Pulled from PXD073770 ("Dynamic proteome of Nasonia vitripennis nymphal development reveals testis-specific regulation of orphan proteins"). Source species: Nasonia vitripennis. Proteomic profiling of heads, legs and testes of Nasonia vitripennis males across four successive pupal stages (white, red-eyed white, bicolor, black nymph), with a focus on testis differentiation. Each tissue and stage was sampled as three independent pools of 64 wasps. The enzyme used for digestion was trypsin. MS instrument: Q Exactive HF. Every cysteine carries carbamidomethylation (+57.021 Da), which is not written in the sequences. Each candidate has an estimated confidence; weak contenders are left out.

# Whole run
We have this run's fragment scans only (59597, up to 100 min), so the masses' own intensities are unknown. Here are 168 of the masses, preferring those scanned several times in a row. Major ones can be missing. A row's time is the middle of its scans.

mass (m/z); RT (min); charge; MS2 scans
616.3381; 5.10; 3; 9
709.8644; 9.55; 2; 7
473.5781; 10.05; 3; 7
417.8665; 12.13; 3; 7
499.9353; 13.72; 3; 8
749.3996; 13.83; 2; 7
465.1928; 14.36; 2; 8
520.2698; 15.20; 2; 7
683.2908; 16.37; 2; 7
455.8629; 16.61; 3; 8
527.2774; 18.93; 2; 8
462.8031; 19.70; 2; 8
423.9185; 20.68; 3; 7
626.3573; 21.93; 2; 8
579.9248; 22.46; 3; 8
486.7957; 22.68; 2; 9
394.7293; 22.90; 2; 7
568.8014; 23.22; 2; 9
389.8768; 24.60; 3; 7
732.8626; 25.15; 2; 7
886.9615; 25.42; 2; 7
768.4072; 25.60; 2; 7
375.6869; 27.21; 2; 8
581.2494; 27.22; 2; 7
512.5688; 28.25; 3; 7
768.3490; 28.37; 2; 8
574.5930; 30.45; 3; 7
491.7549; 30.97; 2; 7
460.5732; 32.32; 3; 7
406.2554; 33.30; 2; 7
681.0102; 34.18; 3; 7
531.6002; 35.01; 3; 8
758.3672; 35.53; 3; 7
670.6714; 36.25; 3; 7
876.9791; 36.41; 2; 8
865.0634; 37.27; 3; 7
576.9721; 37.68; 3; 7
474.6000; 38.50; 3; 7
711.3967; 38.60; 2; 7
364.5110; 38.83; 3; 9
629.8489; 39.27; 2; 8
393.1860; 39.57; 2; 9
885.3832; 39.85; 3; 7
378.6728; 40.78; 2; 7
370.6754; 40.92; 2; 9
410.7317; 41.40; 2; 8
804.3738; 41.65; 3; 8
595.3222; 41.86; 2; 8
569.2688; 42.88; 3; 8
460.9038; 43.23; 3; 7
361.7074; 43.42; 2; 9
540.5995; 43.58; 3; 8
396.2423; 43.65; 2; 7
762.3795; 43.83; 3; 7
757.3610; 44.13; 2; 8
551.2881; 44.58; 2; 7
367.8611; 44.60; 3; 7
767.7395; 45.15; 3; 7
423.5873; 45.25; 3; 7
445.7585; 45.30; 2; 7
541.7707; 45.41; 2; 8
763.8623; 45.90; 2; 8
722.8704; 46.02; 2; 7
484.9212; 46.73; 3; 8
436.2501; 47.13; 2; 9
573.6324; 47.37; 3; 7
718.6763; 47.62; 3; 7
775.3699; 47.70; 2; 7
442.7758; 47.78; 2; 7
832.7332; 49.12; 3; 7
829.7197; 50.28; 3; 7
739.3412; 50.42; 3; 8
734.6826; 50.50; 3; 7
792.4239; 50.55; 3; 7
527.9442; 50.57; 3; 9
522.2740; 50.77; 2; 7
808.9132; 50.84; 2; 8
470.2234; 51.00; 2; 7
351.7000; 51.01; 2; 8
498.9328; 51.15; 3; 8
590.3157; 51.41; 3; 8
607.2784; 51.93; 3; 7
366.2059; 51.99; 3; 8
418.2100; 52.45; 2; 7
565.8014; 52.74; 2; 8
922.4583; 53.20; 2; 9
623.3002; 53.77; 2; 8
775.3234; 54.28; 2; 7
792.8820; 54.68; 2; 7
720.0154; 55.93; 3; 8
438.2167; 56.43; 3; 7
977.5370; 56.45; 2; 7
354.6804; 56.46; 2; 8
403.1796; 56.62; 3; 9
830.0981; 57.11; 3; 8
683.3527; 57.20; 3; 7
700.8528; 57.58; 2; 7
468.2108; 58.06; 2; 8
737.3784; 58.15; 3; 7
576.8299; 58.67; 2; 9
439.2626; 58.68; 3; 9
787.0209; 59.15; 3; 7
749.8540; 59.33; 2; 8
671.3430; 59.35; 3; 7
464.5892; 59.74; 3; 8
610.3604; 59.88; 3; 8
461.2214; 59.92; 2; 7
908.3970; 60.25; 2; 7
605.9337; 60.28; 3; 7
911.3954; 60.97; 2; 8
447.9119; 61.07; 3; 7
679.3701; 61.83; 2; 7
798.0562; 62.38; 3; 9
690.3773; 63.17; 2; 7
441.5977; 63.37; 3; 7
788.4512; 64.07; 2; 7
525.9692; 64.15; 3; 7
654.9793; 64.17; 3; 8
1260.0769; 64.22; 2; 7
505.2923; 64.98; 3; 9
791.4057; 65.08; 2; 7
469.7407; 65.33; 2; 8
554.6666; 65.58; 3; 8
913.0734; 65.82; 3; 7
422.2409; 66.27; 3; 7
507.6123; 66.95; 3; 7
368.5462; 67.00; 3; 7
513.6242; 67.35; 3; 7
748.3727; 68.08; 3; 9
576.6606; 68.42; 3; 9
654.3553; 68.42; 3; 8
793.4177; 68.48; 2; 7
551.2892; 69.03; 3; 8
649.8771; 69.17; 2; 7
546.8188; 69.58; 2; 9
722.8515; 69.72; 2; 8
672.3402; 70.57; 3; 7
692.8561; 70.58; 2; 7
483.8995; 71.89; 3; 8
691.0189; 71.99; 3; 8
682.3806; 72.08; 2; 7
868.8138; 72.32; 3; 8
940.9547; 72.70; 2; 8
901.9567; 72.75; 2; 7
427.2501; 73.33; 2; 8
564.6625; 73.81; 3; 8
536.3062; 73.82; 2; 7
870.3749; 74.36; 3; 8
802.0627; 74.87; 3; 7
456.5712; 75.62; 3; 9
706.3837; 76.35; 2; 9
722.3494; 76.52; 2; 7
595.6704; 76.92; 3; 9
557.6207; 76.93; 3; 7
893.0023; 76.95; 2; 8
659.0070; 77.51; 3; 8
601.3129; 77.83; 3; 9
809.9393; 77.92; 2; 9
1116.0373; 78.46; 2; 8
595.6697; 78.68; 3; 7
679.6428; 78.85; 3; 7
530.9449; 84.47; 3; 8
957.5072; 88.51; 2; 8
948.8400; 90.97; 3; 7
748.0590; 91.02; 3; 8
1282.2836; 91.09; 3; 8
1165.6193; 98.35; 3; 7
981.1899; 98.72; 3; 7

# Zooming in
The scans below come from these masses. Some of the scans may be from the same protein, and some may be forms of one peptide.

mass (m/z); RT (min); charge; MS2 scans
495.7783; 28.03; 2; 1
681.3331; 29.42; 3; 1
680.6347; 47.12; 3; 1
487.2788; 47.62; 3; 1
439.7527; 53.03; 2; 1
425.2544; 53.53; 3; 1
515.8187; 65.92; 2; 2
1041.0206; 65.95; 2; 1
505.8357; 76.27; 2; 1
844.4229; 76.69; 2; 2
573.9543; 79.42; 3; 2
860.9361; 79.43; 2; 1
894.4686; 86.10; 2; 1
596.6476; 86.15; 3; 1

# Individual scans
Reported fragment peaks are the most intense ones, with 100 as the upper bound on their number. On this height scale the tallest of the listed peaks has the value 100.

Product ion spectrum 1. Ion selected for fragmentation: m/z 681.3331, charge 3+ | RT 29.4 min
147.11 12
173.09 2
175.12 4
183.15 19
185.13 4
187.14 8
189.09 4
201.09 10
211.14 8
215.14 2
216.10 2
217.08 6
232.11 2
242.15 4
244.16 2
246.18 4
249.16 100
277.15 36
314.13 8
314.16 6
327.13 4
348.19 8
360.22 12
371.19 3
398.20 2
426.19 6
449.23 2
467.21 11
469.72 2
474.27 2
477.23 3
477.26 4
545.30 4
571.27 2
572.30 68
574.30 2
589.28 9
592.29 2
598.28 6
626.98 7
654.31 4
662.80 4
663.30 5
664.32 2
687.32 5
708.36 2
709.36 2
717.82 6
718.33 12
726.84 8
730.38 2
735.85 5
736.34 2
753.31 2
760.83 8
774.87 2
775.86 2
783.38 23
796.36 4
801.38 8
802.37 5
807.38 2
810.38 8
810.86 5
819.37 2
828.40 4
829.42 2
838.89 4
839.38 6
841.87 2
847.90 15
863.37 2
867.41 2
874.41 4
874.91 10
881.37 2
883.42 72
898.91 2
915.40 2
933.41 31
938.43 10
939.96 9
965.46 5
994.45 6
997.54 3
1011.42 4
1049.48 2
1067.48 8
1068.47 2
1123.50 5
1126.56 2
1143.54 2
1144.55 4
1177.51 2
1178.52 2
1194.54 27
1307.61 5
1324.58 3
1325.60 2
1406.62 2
Proposed peptide: YLAELQEKEHNDPDNVK (prob. 0.99)
Source protein: Glutamate--cysteine ligase (100121797, A0A7M7G6R7)
What each peak is:
y1	147.11
internal-AE-CO	173.09
internal-LA	185.13
internal-AE	201.09
internal-LQ	242.15
y2	246.18
a2	249.16
b2	277.15
internal-NDP	327.13
b3	348.19
y3	360.22
internal-ELQ	371.19
internal-PDNV	426.19
y8^2+	469.72
b4	477.23
y5	572.30
y10-H2O^2+	589.28
y10^2+	598.28
y16^3+	626.98
y11-NH3^2+	654.31
y11^2+	662.80
y11^2+ M+1	663.30
y6	687.32
y12-H2O^2+	717.82
y12-NH3^2+	718.33
y12^2+	726.84
b12^2+	735.85
y13-NH3^2+	774.87
b13-NH3^2+	775.86
y13^2+	783.38
y7	801.38
b7-H2O	829.42
y14-H2O^2+	838.89
y14-NH3^2+	839.38
b14^2+	841.87
y14^2+	847.90
y15-H2O^2+	874.41
y15-NH3^2+	874.91
y15^2+	883.42
b15^2+	898.91
y8	938.43
y16^2+	939.96
y9-H2O	1049.48
y9	1067.48
y10-NH3	1178.52
y11-NH3	1307.61

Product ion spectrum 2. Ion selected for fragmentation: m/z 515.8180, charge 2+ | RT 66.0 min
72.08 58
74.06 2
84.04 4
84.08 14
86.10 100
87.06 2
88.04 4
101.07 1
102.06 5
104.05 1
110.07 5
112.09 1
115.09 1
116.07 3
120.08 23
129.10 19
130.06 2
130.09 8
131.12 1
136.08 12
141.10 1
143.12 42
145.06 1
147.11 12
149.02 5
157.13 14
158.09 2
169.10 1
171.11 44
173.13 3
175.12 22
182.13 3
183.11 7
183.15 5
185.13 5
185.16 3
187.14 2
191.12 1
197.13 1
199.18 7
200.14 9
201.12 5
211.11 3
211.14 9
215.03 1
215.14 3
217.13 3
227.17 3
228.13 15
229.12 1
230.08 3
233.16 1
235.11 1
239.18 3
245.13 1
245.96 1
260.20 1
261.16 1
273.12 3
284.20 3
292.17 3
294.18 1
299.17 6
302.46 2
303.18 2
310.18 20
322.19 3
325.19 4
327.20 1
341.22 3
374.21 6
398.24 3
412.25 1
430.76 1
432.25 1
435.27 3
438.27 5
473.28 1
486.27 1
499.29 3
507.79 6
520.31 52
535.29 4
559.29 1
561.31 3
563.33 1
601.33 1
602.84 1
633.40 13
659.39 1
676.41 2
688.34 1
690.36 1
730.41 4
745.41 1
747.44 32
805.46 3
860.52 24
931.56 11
Proposed peptide: VAINLPIYK (prob. 0.99)
Source protein: Glutamate--cysteine ligase (100121797, A0A7M7G6R7)
What each peak is:
imm(V)	72.08
imm(K-NH3)	84.08
imm(L/I)	86.10
imm(N)	87.06
y1-H2O	129.10
y1-NH3	130.09
imm(Y)	136.08
a2	143.12
y1	147.11
internal-AI-CO	157.13
b2	171.11
internal-LP-CO	183.15
internal-AI	185.13
internal-LP	211.14
b3	284.20
y2-H2O	292.17
internal-AIN	299.17
y2	310.18
internal-NLP	325.19
internal-INL	341.22
internal-PIY	374.21
b4	398.24
internal-AINL	412.25
y7^2+	430.76
internal-INLP	438.27
y4	520.31
y5	633.40
y6-NH3	730.41
y6	747.44
y7	860.52
y8	931.56
Probably co-isolated: QVELQLFR, 2+, precursor 516.80. Ions: y1 175.12, b2 228.13, y2 322.19, y3 435.27, y4 563.33, y5 676.41, y6 805.46

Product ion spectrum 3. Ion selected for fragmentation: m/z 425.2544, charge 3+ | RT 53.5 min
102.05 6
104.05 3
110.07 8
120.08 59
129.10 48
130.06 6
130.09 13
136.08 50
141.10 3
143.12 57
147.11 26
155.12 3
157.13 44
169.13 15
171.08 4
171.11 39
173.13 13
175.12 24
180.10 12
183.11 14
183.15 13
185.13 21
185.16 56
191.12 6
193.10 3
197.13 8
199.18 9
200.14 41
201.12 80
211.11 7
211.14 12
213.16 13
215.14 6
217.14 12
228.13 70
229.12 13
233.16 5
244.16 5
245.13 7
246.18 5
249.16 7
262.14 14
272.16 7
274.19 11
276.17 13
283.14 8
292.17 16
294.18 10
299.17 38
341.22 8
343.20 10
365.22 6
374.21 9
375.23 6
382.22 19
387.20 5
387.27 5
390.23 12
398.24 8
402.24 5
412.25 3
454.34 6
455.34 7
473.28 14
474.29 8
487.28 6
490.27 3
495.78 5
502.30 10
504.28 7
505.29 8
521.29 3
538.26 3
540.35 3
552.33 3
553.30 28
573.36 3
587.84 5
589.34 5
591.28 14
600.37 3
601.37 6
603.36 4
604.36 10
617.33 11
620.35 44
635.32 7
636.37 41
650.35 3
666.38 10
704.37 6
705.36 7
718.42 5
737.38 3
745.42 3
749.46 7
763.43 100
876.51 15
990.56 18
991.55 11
Against scan 2, this peptide measures about 243.12 Da heavier. The peaks in common include scan 2's b2, b4 and y1. Moved by the same mass, divided by the ion's charge: that scan's y2 to 553.30 (y4 here), y4 to 763.43 (y6 here), y5 to 876.51 (y7 here), y6 to 990.56 (y8 here), y7^2+ to 552.33 (y9^2+ here).
Proposed peptide: VAINLPIYKDK (prob. 0.99)
Source protein: Glutamate--cysteine ligase (100121797, A0A7M7G6R7)
What each peak is:
y1-H2O	129.10
y1-NH3	130.09
imm(Y)	136.08
a2	143.12
y1	147.11
b2	171.11
y2	262.14
internal-AIN	299.17
internal-INL	341.22
internal-PIY	374.21
y6^2+	382.22
y3	390.23
b4	398.24
internal-AINL	412.25
y8^2+	495.78
internal-PIYK	502.30
y9^2+	552.33
y4	553.30
y10^2+	587.84
y5	666.38
y6-H2O	745.42
y6	763.43
y7	876.51
y8	990.56

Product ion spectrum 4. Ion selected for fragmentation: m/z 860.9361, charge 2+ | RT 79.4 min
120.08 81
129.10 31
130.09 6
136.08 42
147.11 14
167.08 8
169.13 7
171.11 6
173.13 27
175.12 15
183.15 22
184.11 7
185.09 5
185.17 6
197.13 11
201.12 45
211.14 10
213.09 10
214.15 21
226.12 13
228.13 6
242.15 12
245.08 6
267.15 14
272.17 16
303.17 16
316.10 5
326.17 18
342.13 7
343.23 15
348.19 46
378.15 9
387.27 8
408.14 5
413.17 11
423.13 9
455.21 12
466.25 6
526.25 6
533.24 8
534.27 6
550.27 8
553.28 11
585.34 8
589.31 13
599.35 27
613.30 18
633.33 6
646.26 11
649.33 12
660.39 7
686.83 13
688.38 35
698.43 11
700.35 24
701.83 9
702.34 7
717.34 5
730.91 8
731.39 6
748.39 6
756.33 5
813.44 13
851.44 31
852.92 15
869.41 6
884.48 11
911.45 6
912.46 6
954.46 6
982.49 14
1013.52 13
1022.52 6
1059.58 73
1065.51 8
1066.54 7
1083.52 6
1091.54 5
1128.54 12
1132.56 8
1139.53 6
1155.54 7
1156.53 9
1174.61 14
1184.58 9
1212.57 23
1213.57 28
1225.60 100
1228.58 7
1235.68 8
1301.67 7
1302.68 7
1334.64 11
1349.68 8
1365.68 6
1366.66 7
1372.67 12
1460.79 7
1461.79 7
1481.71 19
Proposed peptide: SLFFPDEAIFSGHPR picked at isotope +1 (prob. 0.99)
Source protein: Glutamate--cysteine ligase (100121797, A0A7M7G6R7)
What each peak is:
imm(F)	120.08
a2	173.13
y1	175.12
b2	201.12
y2	272.17
internal-PDE	342.13
b3	348.19
internal-PDEA	413.17
y4	466.25
internal-PDEAI	526.25
y5	553.28
y11^2+	613.30
y12^2+	686.83
y6	700.35
y7	813.44
y8	884.48
y9	1013.52
y10	1128.54
y11	1225.60
y12	1372.67

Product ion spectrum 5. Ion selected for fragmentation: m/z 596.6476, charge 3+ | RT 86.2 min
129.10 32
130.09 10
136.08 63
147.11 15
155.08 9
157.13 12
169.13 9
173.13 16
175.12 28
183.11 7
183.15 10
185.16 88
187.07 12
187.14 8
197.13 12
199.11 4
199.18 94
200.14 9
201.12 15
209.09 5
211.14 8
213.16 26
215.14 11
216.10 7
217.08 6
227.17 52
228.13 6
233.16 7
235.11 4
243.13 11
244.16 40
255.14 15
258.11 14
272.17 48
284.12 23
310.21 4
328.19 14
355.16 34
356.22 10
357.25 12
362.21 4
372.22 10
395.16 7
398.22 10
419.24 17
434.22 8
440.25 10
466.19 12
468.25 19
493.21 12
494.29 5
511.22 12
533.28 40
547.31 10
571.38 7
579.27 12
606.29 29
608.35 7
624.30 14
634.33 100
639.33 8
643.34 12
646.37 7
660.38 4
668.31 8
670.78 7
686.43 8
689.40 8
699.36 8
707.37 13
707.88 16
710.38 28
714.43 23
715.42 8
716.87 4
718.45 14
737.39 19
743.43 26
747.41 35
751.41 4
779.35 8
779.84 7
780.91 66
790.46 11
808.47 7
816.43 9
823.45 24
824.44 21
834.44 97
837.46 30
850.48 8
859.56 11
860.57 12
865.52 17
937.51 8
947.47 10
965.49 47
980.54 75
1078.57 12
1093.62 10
Proposed peptide: LLEPGEALMSLTNFPR (prob. 0.99)
Source protein: Glutamate--cysteine ligase (100121797, A0A7M7G6R7)
What each peak is:
y1	175.12
a2	199.18
b2	227.17
y2-NH3	255.14
internal-GEA	258.11
y2	272.17
internal-EPG	284.12
internal-PGEA	355.16
b3	356.22
y3	419.24
internal-PGEAL	468.25
y4	533.28
y5	634.33
b6	639.33
b7	710.38
y13^2+	716.87
y6	747.41
y7-H2O	816.43
b8	823.45
y7	834.44
y8-H2O	947.47
y8	965.49
y9	1078.57
Probably co-isolated: VIDFFTILPK, 2+, precursor 596.85. Ions: y1 147.11, b2 213.16, y2 244.16, b3 328.19, y3 357.25, y5 571.38, y6 718.45, y8 980.54

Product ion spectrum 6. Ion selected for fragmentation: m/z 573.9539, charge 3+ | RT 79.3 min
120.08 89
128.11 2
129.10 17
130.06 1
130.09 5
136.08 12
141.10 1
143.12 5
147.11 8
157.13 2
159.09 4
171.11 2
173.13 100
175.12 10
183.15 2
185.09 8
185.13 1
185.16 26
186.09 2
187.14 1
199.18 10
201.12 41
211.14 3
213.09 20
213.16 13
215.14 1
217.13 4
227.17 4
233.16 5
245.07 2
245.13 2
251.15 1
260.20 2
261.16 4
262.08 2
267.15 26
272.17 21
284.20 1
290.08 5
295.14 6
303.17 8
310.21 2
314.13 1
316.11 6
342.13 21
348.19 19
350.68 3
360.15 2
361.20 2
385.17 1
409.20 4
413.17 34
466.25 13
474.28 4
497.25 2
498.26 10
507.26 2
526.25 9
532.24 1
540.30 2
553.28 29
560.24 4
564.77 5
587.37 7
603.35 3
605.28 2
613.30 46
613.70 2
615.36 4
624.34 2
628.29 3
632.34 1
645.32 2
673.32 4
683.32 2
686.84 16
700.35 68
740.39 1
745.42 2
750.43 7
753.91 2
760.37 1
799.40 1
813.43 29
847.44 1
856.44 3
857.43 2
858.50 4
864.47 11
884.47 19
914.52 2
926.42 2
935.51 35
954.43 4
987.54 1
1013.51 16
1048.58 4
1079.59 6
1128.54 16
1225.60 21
Proposed peptide: SLFFPDEAIFSGHPR (prob. 0.99)
Source protein: Glutamate--cysteine ligase (100121797, A0A7M7G6R7)
What each peak is:
imm(F)	120.08
internal-AI-CO	157.13
a2	173.13
y1	175.12
internal-PD-CO	185.09
internal-AI	185.13
b2	201.12
internal-PD	213.09
internal-FP-CO	217.13
internal-LF-CO	233.16
internal-DE	245.07
internal-FP	245.13
internal-LF	261.16
internal-FF-CO	267.15
y2	272.17
internal-FF	295.14
internal-DEA	316.11
internal-PDE	342.13
b3	348.19
y6^2+	350.68
internal-FPD	360.15
internal-PDEA	413.17
y4	466.25
y9-H2O^2+	498.26
y9^2+	507.26
internal-PDEAI	526.25
y5	553.28
y10^2+	564.77
y11^2+	613.30
internal-PDEAIF	673.32
y6-NH3	683.32
y12^2+	686.84
y6	700.35
y13^2+	760.37
y7	813.43
y8	884.47
y9	1013.51
y10	1128.54
y11	1225.60
Probably co-isolated: VLANYLLWR, 2+, precursor 574.34. Ions: b2 213.16, b3 284.20, y2 361.20, y3 474.28, y4 587.37, y5 750.43, y6 864.47, y7 935.51

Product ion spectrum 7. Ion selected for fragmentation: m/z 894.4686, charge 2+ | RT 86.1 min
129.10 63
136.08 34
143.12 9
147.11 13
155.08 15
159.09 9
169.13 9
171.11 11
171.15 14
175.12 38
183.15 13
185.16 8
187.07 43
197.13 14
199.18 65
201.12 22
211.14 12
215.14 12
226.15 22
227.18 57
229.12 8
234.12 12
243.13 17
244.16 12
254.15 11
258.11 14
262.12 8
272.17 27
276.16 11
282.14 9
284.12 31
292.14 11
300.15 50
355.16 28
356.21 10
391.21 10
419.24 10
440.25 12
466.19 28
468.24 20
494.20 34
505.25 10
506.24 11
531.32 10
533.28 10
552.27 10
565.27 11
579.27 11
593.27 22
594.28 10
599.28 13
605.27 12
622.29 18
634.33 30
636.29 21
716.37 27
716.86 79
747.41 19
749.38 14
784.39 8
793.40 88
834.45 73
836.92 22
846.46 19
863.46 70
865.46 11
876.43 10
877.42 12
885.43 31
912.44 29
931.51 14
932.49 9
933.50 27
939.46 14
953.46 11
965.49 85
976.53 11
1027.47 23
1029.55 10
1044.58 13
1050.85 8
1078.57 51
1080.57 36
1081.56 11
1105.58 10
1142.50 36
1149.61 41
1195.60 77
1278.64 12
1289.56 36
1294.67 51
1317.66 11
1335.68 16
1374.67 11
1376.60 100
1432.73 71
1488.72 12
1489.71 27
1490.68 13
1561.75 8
Same neutral mass as scan 5, in a different charge state and at about the same time. Shared peaks include that scan's y3, y4, y5, y6, y7, y8, y9 and y13^2+.
Proposed peptide: LLEPGEALMSLTNFPR (prob. 0.99)
Source protein: Glutamate--cysteine ligase (100121797, A0A7M7G6R7)
What each peak is:
y1	175.12
a2	199.18
b2	227.18
internal-GEA	258.11
y2	272.17
internal-EPG	284.12
internal-PGEA	355.16
b3	356.21
y3	419.24
internal-PGEAL	468.24
y4	533.28
internal-PGEALM	599.28
y5	634.33
y13^2+	716.86
y6	747.41
y7	834.45
y8	965.49
y9	1078.57
y10	1149.61
y11	1278.64
y12-H2O	1317.66
y12	1335.68
y13	1432.73
Probably co-isolated: EGLISFDDYIMCAVR, 2+, precursor 894.92. Ions: b2 187.07, b3 300.15, y4 505.25, y6 749.38, y7 912.44, y8 1027.47, y9 1142.50, y10 1289.56, y11 1376.60

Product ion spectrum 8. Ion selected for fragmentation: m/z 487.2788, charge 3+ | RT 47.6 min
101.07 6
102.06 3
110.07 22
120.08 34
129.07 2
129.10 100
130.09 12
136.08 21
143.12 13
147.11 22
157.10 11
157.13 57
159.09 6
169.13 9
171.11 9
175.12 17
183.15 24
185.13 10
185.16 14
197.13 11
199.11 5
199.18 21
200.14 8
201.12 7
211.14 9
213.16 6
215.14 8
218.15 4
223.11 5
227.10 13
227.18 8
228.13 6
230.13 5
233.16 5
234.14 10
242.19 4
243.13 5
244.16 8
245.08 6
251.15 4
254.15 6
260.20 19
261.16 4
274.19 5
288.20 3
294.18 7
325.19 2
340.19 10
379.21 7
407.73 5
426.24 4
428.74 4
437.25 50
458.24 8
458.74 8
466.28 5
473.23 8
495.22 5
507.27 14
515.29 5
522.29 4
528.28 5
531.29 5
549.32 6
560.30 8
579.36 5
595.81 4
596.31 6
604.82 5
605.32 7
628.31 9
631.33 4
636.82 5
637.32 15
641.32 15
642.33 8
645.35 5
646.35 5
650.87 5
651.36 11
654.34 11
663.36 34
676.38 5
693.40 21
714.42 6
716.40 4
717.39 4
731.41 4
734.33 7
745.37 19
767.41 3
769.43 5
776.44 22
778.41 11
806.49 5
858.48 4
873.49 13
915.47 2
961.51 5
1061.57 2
Proposed peptide: HGAIQFINLYKR (prob. 0.90)
Source protein: Glutamate--cysteine ligase (100121797, A0A7M7G6R7)
What each peak is:
imm(Q)	101.07
imm(H)	110.07
imm(F)	120.08
imm(Y)	136.08
y1	175.12
b4	379.21
y3	466.28
b5	507.27
y4	579.36
b6	654.34
y5-NH3	676.38
y5	693.40
b7	767.41
y6	806.49

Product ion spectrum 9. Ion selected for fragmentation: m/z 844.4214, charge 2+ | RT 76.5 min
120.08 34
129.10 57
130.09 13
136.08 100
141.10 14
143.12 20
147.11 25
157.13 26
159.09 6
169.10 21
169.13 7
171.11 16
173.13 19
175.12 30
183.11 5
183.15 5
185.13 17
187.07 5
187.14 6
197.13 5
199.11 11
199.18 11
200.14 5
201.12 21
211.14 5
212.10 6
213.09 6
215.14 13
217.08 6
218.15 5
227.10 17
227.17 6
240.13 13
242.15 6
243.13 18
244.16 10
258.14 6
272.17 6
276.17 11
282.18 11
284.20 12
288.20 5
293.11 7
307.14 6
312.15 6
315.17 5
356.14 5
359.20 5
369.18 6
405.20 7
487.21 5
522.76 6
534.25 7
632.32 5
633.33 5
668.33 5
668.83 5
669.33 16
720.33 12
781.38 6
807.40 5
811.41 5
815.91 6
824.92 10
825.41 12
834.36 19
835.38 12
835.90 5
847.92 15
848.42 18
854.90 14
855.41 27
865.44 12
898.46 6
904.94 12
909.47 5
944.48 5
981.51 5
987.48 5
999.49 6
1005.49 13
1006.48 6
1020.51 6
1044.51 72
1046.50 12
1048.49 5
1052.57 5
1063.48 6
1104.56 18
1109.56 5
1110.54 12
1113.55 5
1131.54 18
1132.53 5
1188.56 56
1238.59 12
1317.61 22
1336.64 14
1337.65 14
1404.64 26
Proposed peptide: GLLSEGSPLNWEETR (prob. 0.99)
Source protein: Glutamate--cysteine ligase (100121797, A0A7M7G6R7)
What each peak is:
a2	143.12
imm(W)	159.09
b2	171.11
y1	175.12
y2	276.17
b3	284.20
y3	405.20
y8^2+	522.76
y4	534.25
y5	720.33
y14-NH3^2+	807.40
y14^2+	815.91
y6	834.36
prec-NH3^2+	835.90
y8	1044.51
y9-H2O	1113.55
y9	1131.54
y10	1188.56
y11	1317.61
y12	1404.64

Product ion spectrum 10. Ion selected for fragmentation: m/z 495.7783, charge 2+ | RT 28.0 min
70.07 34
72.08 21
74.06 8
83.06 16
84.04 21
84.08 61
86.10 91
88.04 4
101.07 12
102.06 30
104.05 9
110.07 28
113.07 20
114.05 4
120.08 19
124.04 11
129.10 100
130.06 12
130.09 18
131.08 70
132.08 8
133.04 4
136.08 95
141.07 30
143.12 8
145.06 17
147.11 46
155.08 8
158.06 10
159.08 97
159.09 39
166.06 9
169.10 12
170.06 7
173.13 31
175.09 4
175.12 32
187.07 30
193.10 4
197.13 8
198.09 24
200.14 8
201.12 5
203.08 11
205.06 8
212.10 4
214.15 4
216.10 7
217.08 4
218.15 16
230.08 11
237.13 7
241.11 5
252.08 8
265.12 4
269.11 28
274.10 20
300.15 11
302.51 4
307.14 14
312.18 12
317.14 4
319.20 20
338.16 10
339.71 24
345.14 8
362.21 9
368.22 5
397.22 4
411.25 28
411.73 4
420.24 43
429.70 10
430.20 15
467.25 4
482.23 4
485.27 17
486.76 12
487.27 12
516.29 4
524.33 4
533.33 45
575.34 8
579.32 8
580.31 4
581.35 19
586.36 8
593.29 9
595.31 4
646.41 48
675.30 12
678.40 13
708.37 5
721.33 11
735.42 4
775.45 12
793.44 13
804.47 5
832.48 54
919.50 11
Proposed peptide: ASGELLTTAK (prob. 0.99)
Source protein: Glutamate--cysteine ligase (100121797, A0A7M7G6R7)
What each peak is:
imm(T)	74.06
imm(E-H2O)	84.04
imm(K-NH3)	84.08
imm(L/I)	86.10
imm(E)	102.06
y1-H2O	129.10
y1-NH3	130.09
a2	131.08
b2-H2O	141.07
y1	147.11
b2	159.08
b3-H2O	198.09
y2-H2O	200.14
y2-NH3	201.12
b3	216.10
y2	218.15
internal-SGE	274.10
internal-GEL	300.15
a4	317.14
y3	319.20
b4	345.14
y4	420.24
prec-NH3^2+	487.27
y5	533.33
y6	646.41
y7	775.45
y8	832.48
y9	919.50
Probably co-isolated: QEYDESGPGIVHR, 3+, precursor 496.24. Ions: y1 175.12, y2 312.18, y3 411.25, y4 524.33, y5 581.35, y6 678.40, y7 735.42

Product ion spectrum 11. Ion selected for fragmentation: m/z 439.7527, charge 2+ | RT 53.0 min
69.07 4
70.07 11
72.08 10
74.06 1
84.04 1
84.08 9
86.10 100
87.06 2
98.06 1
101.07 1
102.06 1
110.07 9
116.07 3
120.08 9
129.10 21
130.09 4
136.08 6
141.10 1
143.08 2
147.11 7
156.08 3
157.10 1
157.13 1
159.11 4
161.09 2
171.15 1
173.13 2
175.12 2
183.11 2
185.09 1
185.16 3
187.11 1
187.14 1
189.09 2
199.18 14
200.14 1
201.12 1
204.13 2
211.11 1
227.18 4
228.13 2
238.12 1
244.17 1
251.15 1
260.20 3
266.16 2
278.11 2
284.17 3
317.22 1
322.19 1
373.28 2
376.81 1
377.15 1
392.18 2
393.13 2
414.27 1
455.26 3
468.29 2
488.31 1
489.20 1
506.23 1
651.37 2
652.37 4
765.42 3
Proposed peptide: INYDLLK (prob. 0.99)
Source protein: Glutamate--cysteine ligase (100121797, A0A7M7G6R7)
What each peak is:
imm(K-NH3)	84.08
imm(L/I)	86.10
imm(N)	87.06
y1-H2O	129.10
y1-NH3	130.09
imm(Y)	136.08
y1	147.11
internal-LL-CO	199.18
a2	200.14
b2-NH3	211.11
internal-LL	227.18
b2	228.13
y2	260.20
internal-NY	278.11
y3	373.28
internal-YDL	392.18
y4	488.31
b4-NH3	489.20
b4	506.23
y5	651.37
y6	765.42

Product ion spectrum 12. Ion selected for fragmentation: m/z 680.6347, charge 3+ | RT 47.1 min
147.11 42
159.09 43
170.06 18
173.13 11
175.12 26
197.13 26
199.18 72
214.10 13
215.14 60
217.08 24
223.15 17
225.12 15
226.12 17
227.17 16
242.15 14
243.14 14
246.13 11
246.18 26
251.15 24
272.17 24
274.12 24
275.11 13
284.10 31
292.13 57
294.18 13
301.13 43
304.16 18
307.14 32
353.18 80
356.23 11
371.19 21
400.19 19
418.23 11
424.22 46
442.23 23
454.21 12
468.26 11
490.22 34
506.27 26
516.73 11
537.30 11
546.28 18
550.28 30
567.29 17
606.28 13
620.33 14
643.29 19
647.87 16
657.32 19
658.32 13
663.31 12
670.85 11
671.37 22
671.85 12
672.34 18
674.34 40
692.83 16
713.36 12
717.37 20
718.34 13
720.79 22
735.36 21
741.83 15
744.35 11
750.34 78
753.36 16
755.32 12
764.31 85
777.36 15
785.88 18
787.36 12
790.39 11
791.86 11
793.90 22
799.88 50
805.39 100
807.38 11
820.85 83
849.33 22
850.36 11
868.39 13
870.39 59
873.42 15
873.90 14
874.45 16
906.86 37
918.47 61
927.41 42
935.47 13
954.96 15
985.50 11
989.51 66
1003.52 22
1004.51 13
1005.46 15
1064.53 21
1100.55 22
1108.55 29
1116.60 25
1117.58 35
Proposed peptide: WNVISCSVDCRTEEER (prob. 0.99)
Source protein: Glutamate--cysteine ligase (100121797, A0A7M7G6R7)
What each peak is:
imm(W)	159.09
y1	175.12
b2-NH3	284.10
b2	301.13
y2	304.16
b3	400.19
y7^2+	490.22
y11^2+	720.79
y12-H2O^2+	755.32
y12^2+	764.31
y13^2+	820.85
y14^2+	870.39
y15^2+	927.41

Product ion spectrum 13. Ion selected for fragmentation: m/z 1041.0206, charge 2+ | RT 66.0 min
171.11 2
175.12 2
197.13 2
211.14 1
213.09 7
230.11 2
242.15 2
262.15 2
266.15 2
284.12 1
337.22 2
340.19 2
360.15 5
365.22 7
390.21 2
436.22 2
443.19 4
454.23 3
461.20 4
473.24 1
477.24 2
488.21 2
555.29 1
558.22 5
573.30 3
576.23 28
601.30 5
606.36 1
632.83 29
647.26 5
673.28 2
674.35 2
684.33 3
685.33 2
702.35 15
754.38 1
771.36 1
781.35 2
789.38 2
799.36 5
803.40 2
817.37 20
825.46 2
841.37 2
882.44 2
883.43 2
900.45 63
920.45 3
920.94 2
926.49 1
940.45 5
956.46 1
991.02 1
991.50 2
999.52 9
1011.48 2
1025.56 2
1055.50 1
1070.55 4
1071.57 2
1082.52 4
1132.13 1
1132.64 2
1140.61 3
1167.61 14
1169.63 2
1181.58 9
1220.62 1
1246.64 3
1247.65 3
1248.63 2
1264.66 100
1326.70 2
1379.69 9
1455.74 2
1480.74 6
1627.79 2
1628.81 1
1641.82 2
Proposed peptide: LGAPDFTDPPAVPTPQSGASR (prob. 0.99)
Source protein: Glutamate--cysteine ligase (100121797, A0A7M7G6R7)
What each peak is:
b2	171.11
y1	175.12
internal-VP	197.13
internal-PD	213.09
b3	242.15
y2	262.15
internal-PPA	266.15
internal-APD	284.12
internal-PDF	360.15
internal-PPAV	365.22
y4	390.21
b5-H2O	436.22
b5	454.23
internal-PDFT	461.20
y5	477.24
a6	573.30
internal-PDFTD	576.23
b6	601.30
y13^2+	632.83
internal-PDFTDP	673.28
a7	674.35
b7-H2O	684.33
y7-NH3	685.33
b7	702.35
a8	789.38
b8-H2O	799.36
y8	803.40
b8	817.37
y9-H2O	882.44
y9-NH3	883.43
y9	900.45
y18^2+	920.45
y10	999.52
b10	1011.48
y11	1070.55
b11	1082.52
y12	1167.61
b12	1181.58
y13-H2O	1246.64
y13-H2O M+1	1247.65
y13	1264.66
b14	1379.69
y15	1480.74

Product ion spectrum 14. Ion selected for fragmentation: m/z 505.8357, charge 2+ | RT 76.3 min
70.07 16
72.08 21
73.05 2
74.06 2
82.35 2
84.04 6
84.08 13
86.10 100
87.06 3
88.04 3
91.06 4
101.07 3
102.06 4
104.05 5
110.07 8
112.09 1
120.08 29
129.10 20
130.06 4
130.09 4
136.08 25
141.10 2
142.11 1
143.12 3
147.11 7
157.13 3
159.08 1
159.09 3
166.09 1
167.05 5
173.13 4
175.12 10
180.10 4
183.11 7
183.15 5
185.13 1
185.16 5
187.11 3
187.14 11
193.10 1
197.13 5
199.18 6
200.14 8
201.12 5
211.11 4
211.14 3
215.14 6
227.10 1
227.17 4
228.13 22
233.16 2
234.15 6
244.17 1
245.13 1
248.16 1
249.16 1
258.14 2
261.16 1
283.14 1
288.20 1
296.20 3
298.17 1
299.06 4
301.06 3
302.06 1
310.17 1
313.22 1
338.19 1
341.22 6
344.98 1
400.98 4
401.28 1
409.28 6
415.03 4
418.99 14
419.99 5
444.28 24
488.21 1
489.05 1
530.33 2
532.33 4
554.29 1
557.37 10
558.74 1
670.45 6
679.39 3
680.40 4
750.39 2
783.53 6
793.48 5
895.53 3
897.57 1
Proposed peptide: LNLLIPISK (prob. 0.99)
Source protein: Glutamate--cysteine ligase (100121797, A0A7M7G6R7)
What each peak is:
imm(P)	70.07
imm(K-NH3)	84.08
imm(L/I)	86.10
imm(N)	87.06
y1-H2O	129.10
y1-NH3	130.09
y1	147.11
a2	200.14
b2-NH3	211.11
b2	228.13
y2	234.15
internal-PIS	298.17
a3	313.22
b3	341.22
y4	444.28
y5	557.37
y6	670.45
y7	783.53
y8	897.57

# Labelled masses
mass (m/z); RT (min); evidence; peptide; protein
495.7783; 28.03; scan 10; ASGELLTTAK; Glutamate--cysteine ligase (A0A7M7G6R7)
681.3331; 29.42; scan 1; YLAELQEKEHNDPDNVK; Glutamate--cysteine ligase (A0A7M7G6R7)
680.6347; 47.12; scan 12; WNVISCSVDCRTEEER; Glutamate--cysteine ligase (A0A7M7G6R7)
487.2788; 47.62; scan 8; HGAIQFINLYKR; Glutamate--cysteine ligase (A0A7M7G6R7)
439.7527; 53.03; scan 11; INYDLLK; Glutamate--cysteine ligase (A0A7M7G6R7)
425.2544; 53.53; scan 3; VAINLPIYKDK; Glutamate--cysteine ligase (A0A7M7G6R7)
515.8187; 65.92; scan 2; VAINLPIYK; Glutamate--cysteine ligase (A0A7M7G6R7)
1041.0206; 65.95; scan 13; LGAPDFTDPPAVPTPQSGASR; Glutamate--cysteine ligase (A0A7M7G6R7)
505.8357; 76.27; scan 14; LNLLIPISK; Glutamate--cysteine ligase (A0A7M7G6R7)
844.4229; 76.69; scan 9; GLLSEGSPLNWEETR; Glutamate--cysteine ligase (A0A7M7G6R7)
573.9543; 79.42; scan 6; SLFFPDEAIFSGHPR; Glutamate--cysteine ligase (A0A7M7G6R7)
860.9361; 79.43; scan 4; SLFFPDEAIFSGHPR picked at isotope +1; Glutamate--cysteine ligase (A0A7M7G6R7)
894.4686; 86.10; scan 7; LLEPGEALMSLTNFPR; Glutamate--cysteine ligase (A0A7M7G6R7)
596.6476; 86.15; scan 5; LLEPGEALMSLTNFPR; Glutamate--cysteine ligase (A0A7M7G6R7)

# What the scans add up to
- Scans 1, 2, 3, 4, 5, 6, 7, 8, 9, 10, 11, 12, 13 and 14: 12 peptides of Glutamate--cysteine ligase (100121797, A0A7M7G6R7). These scans cover residues 2-16, 25-36, 74-90, 134-185, 201-211, 300-315, 460-468, 557-566 and 588-594 of its 636 residues.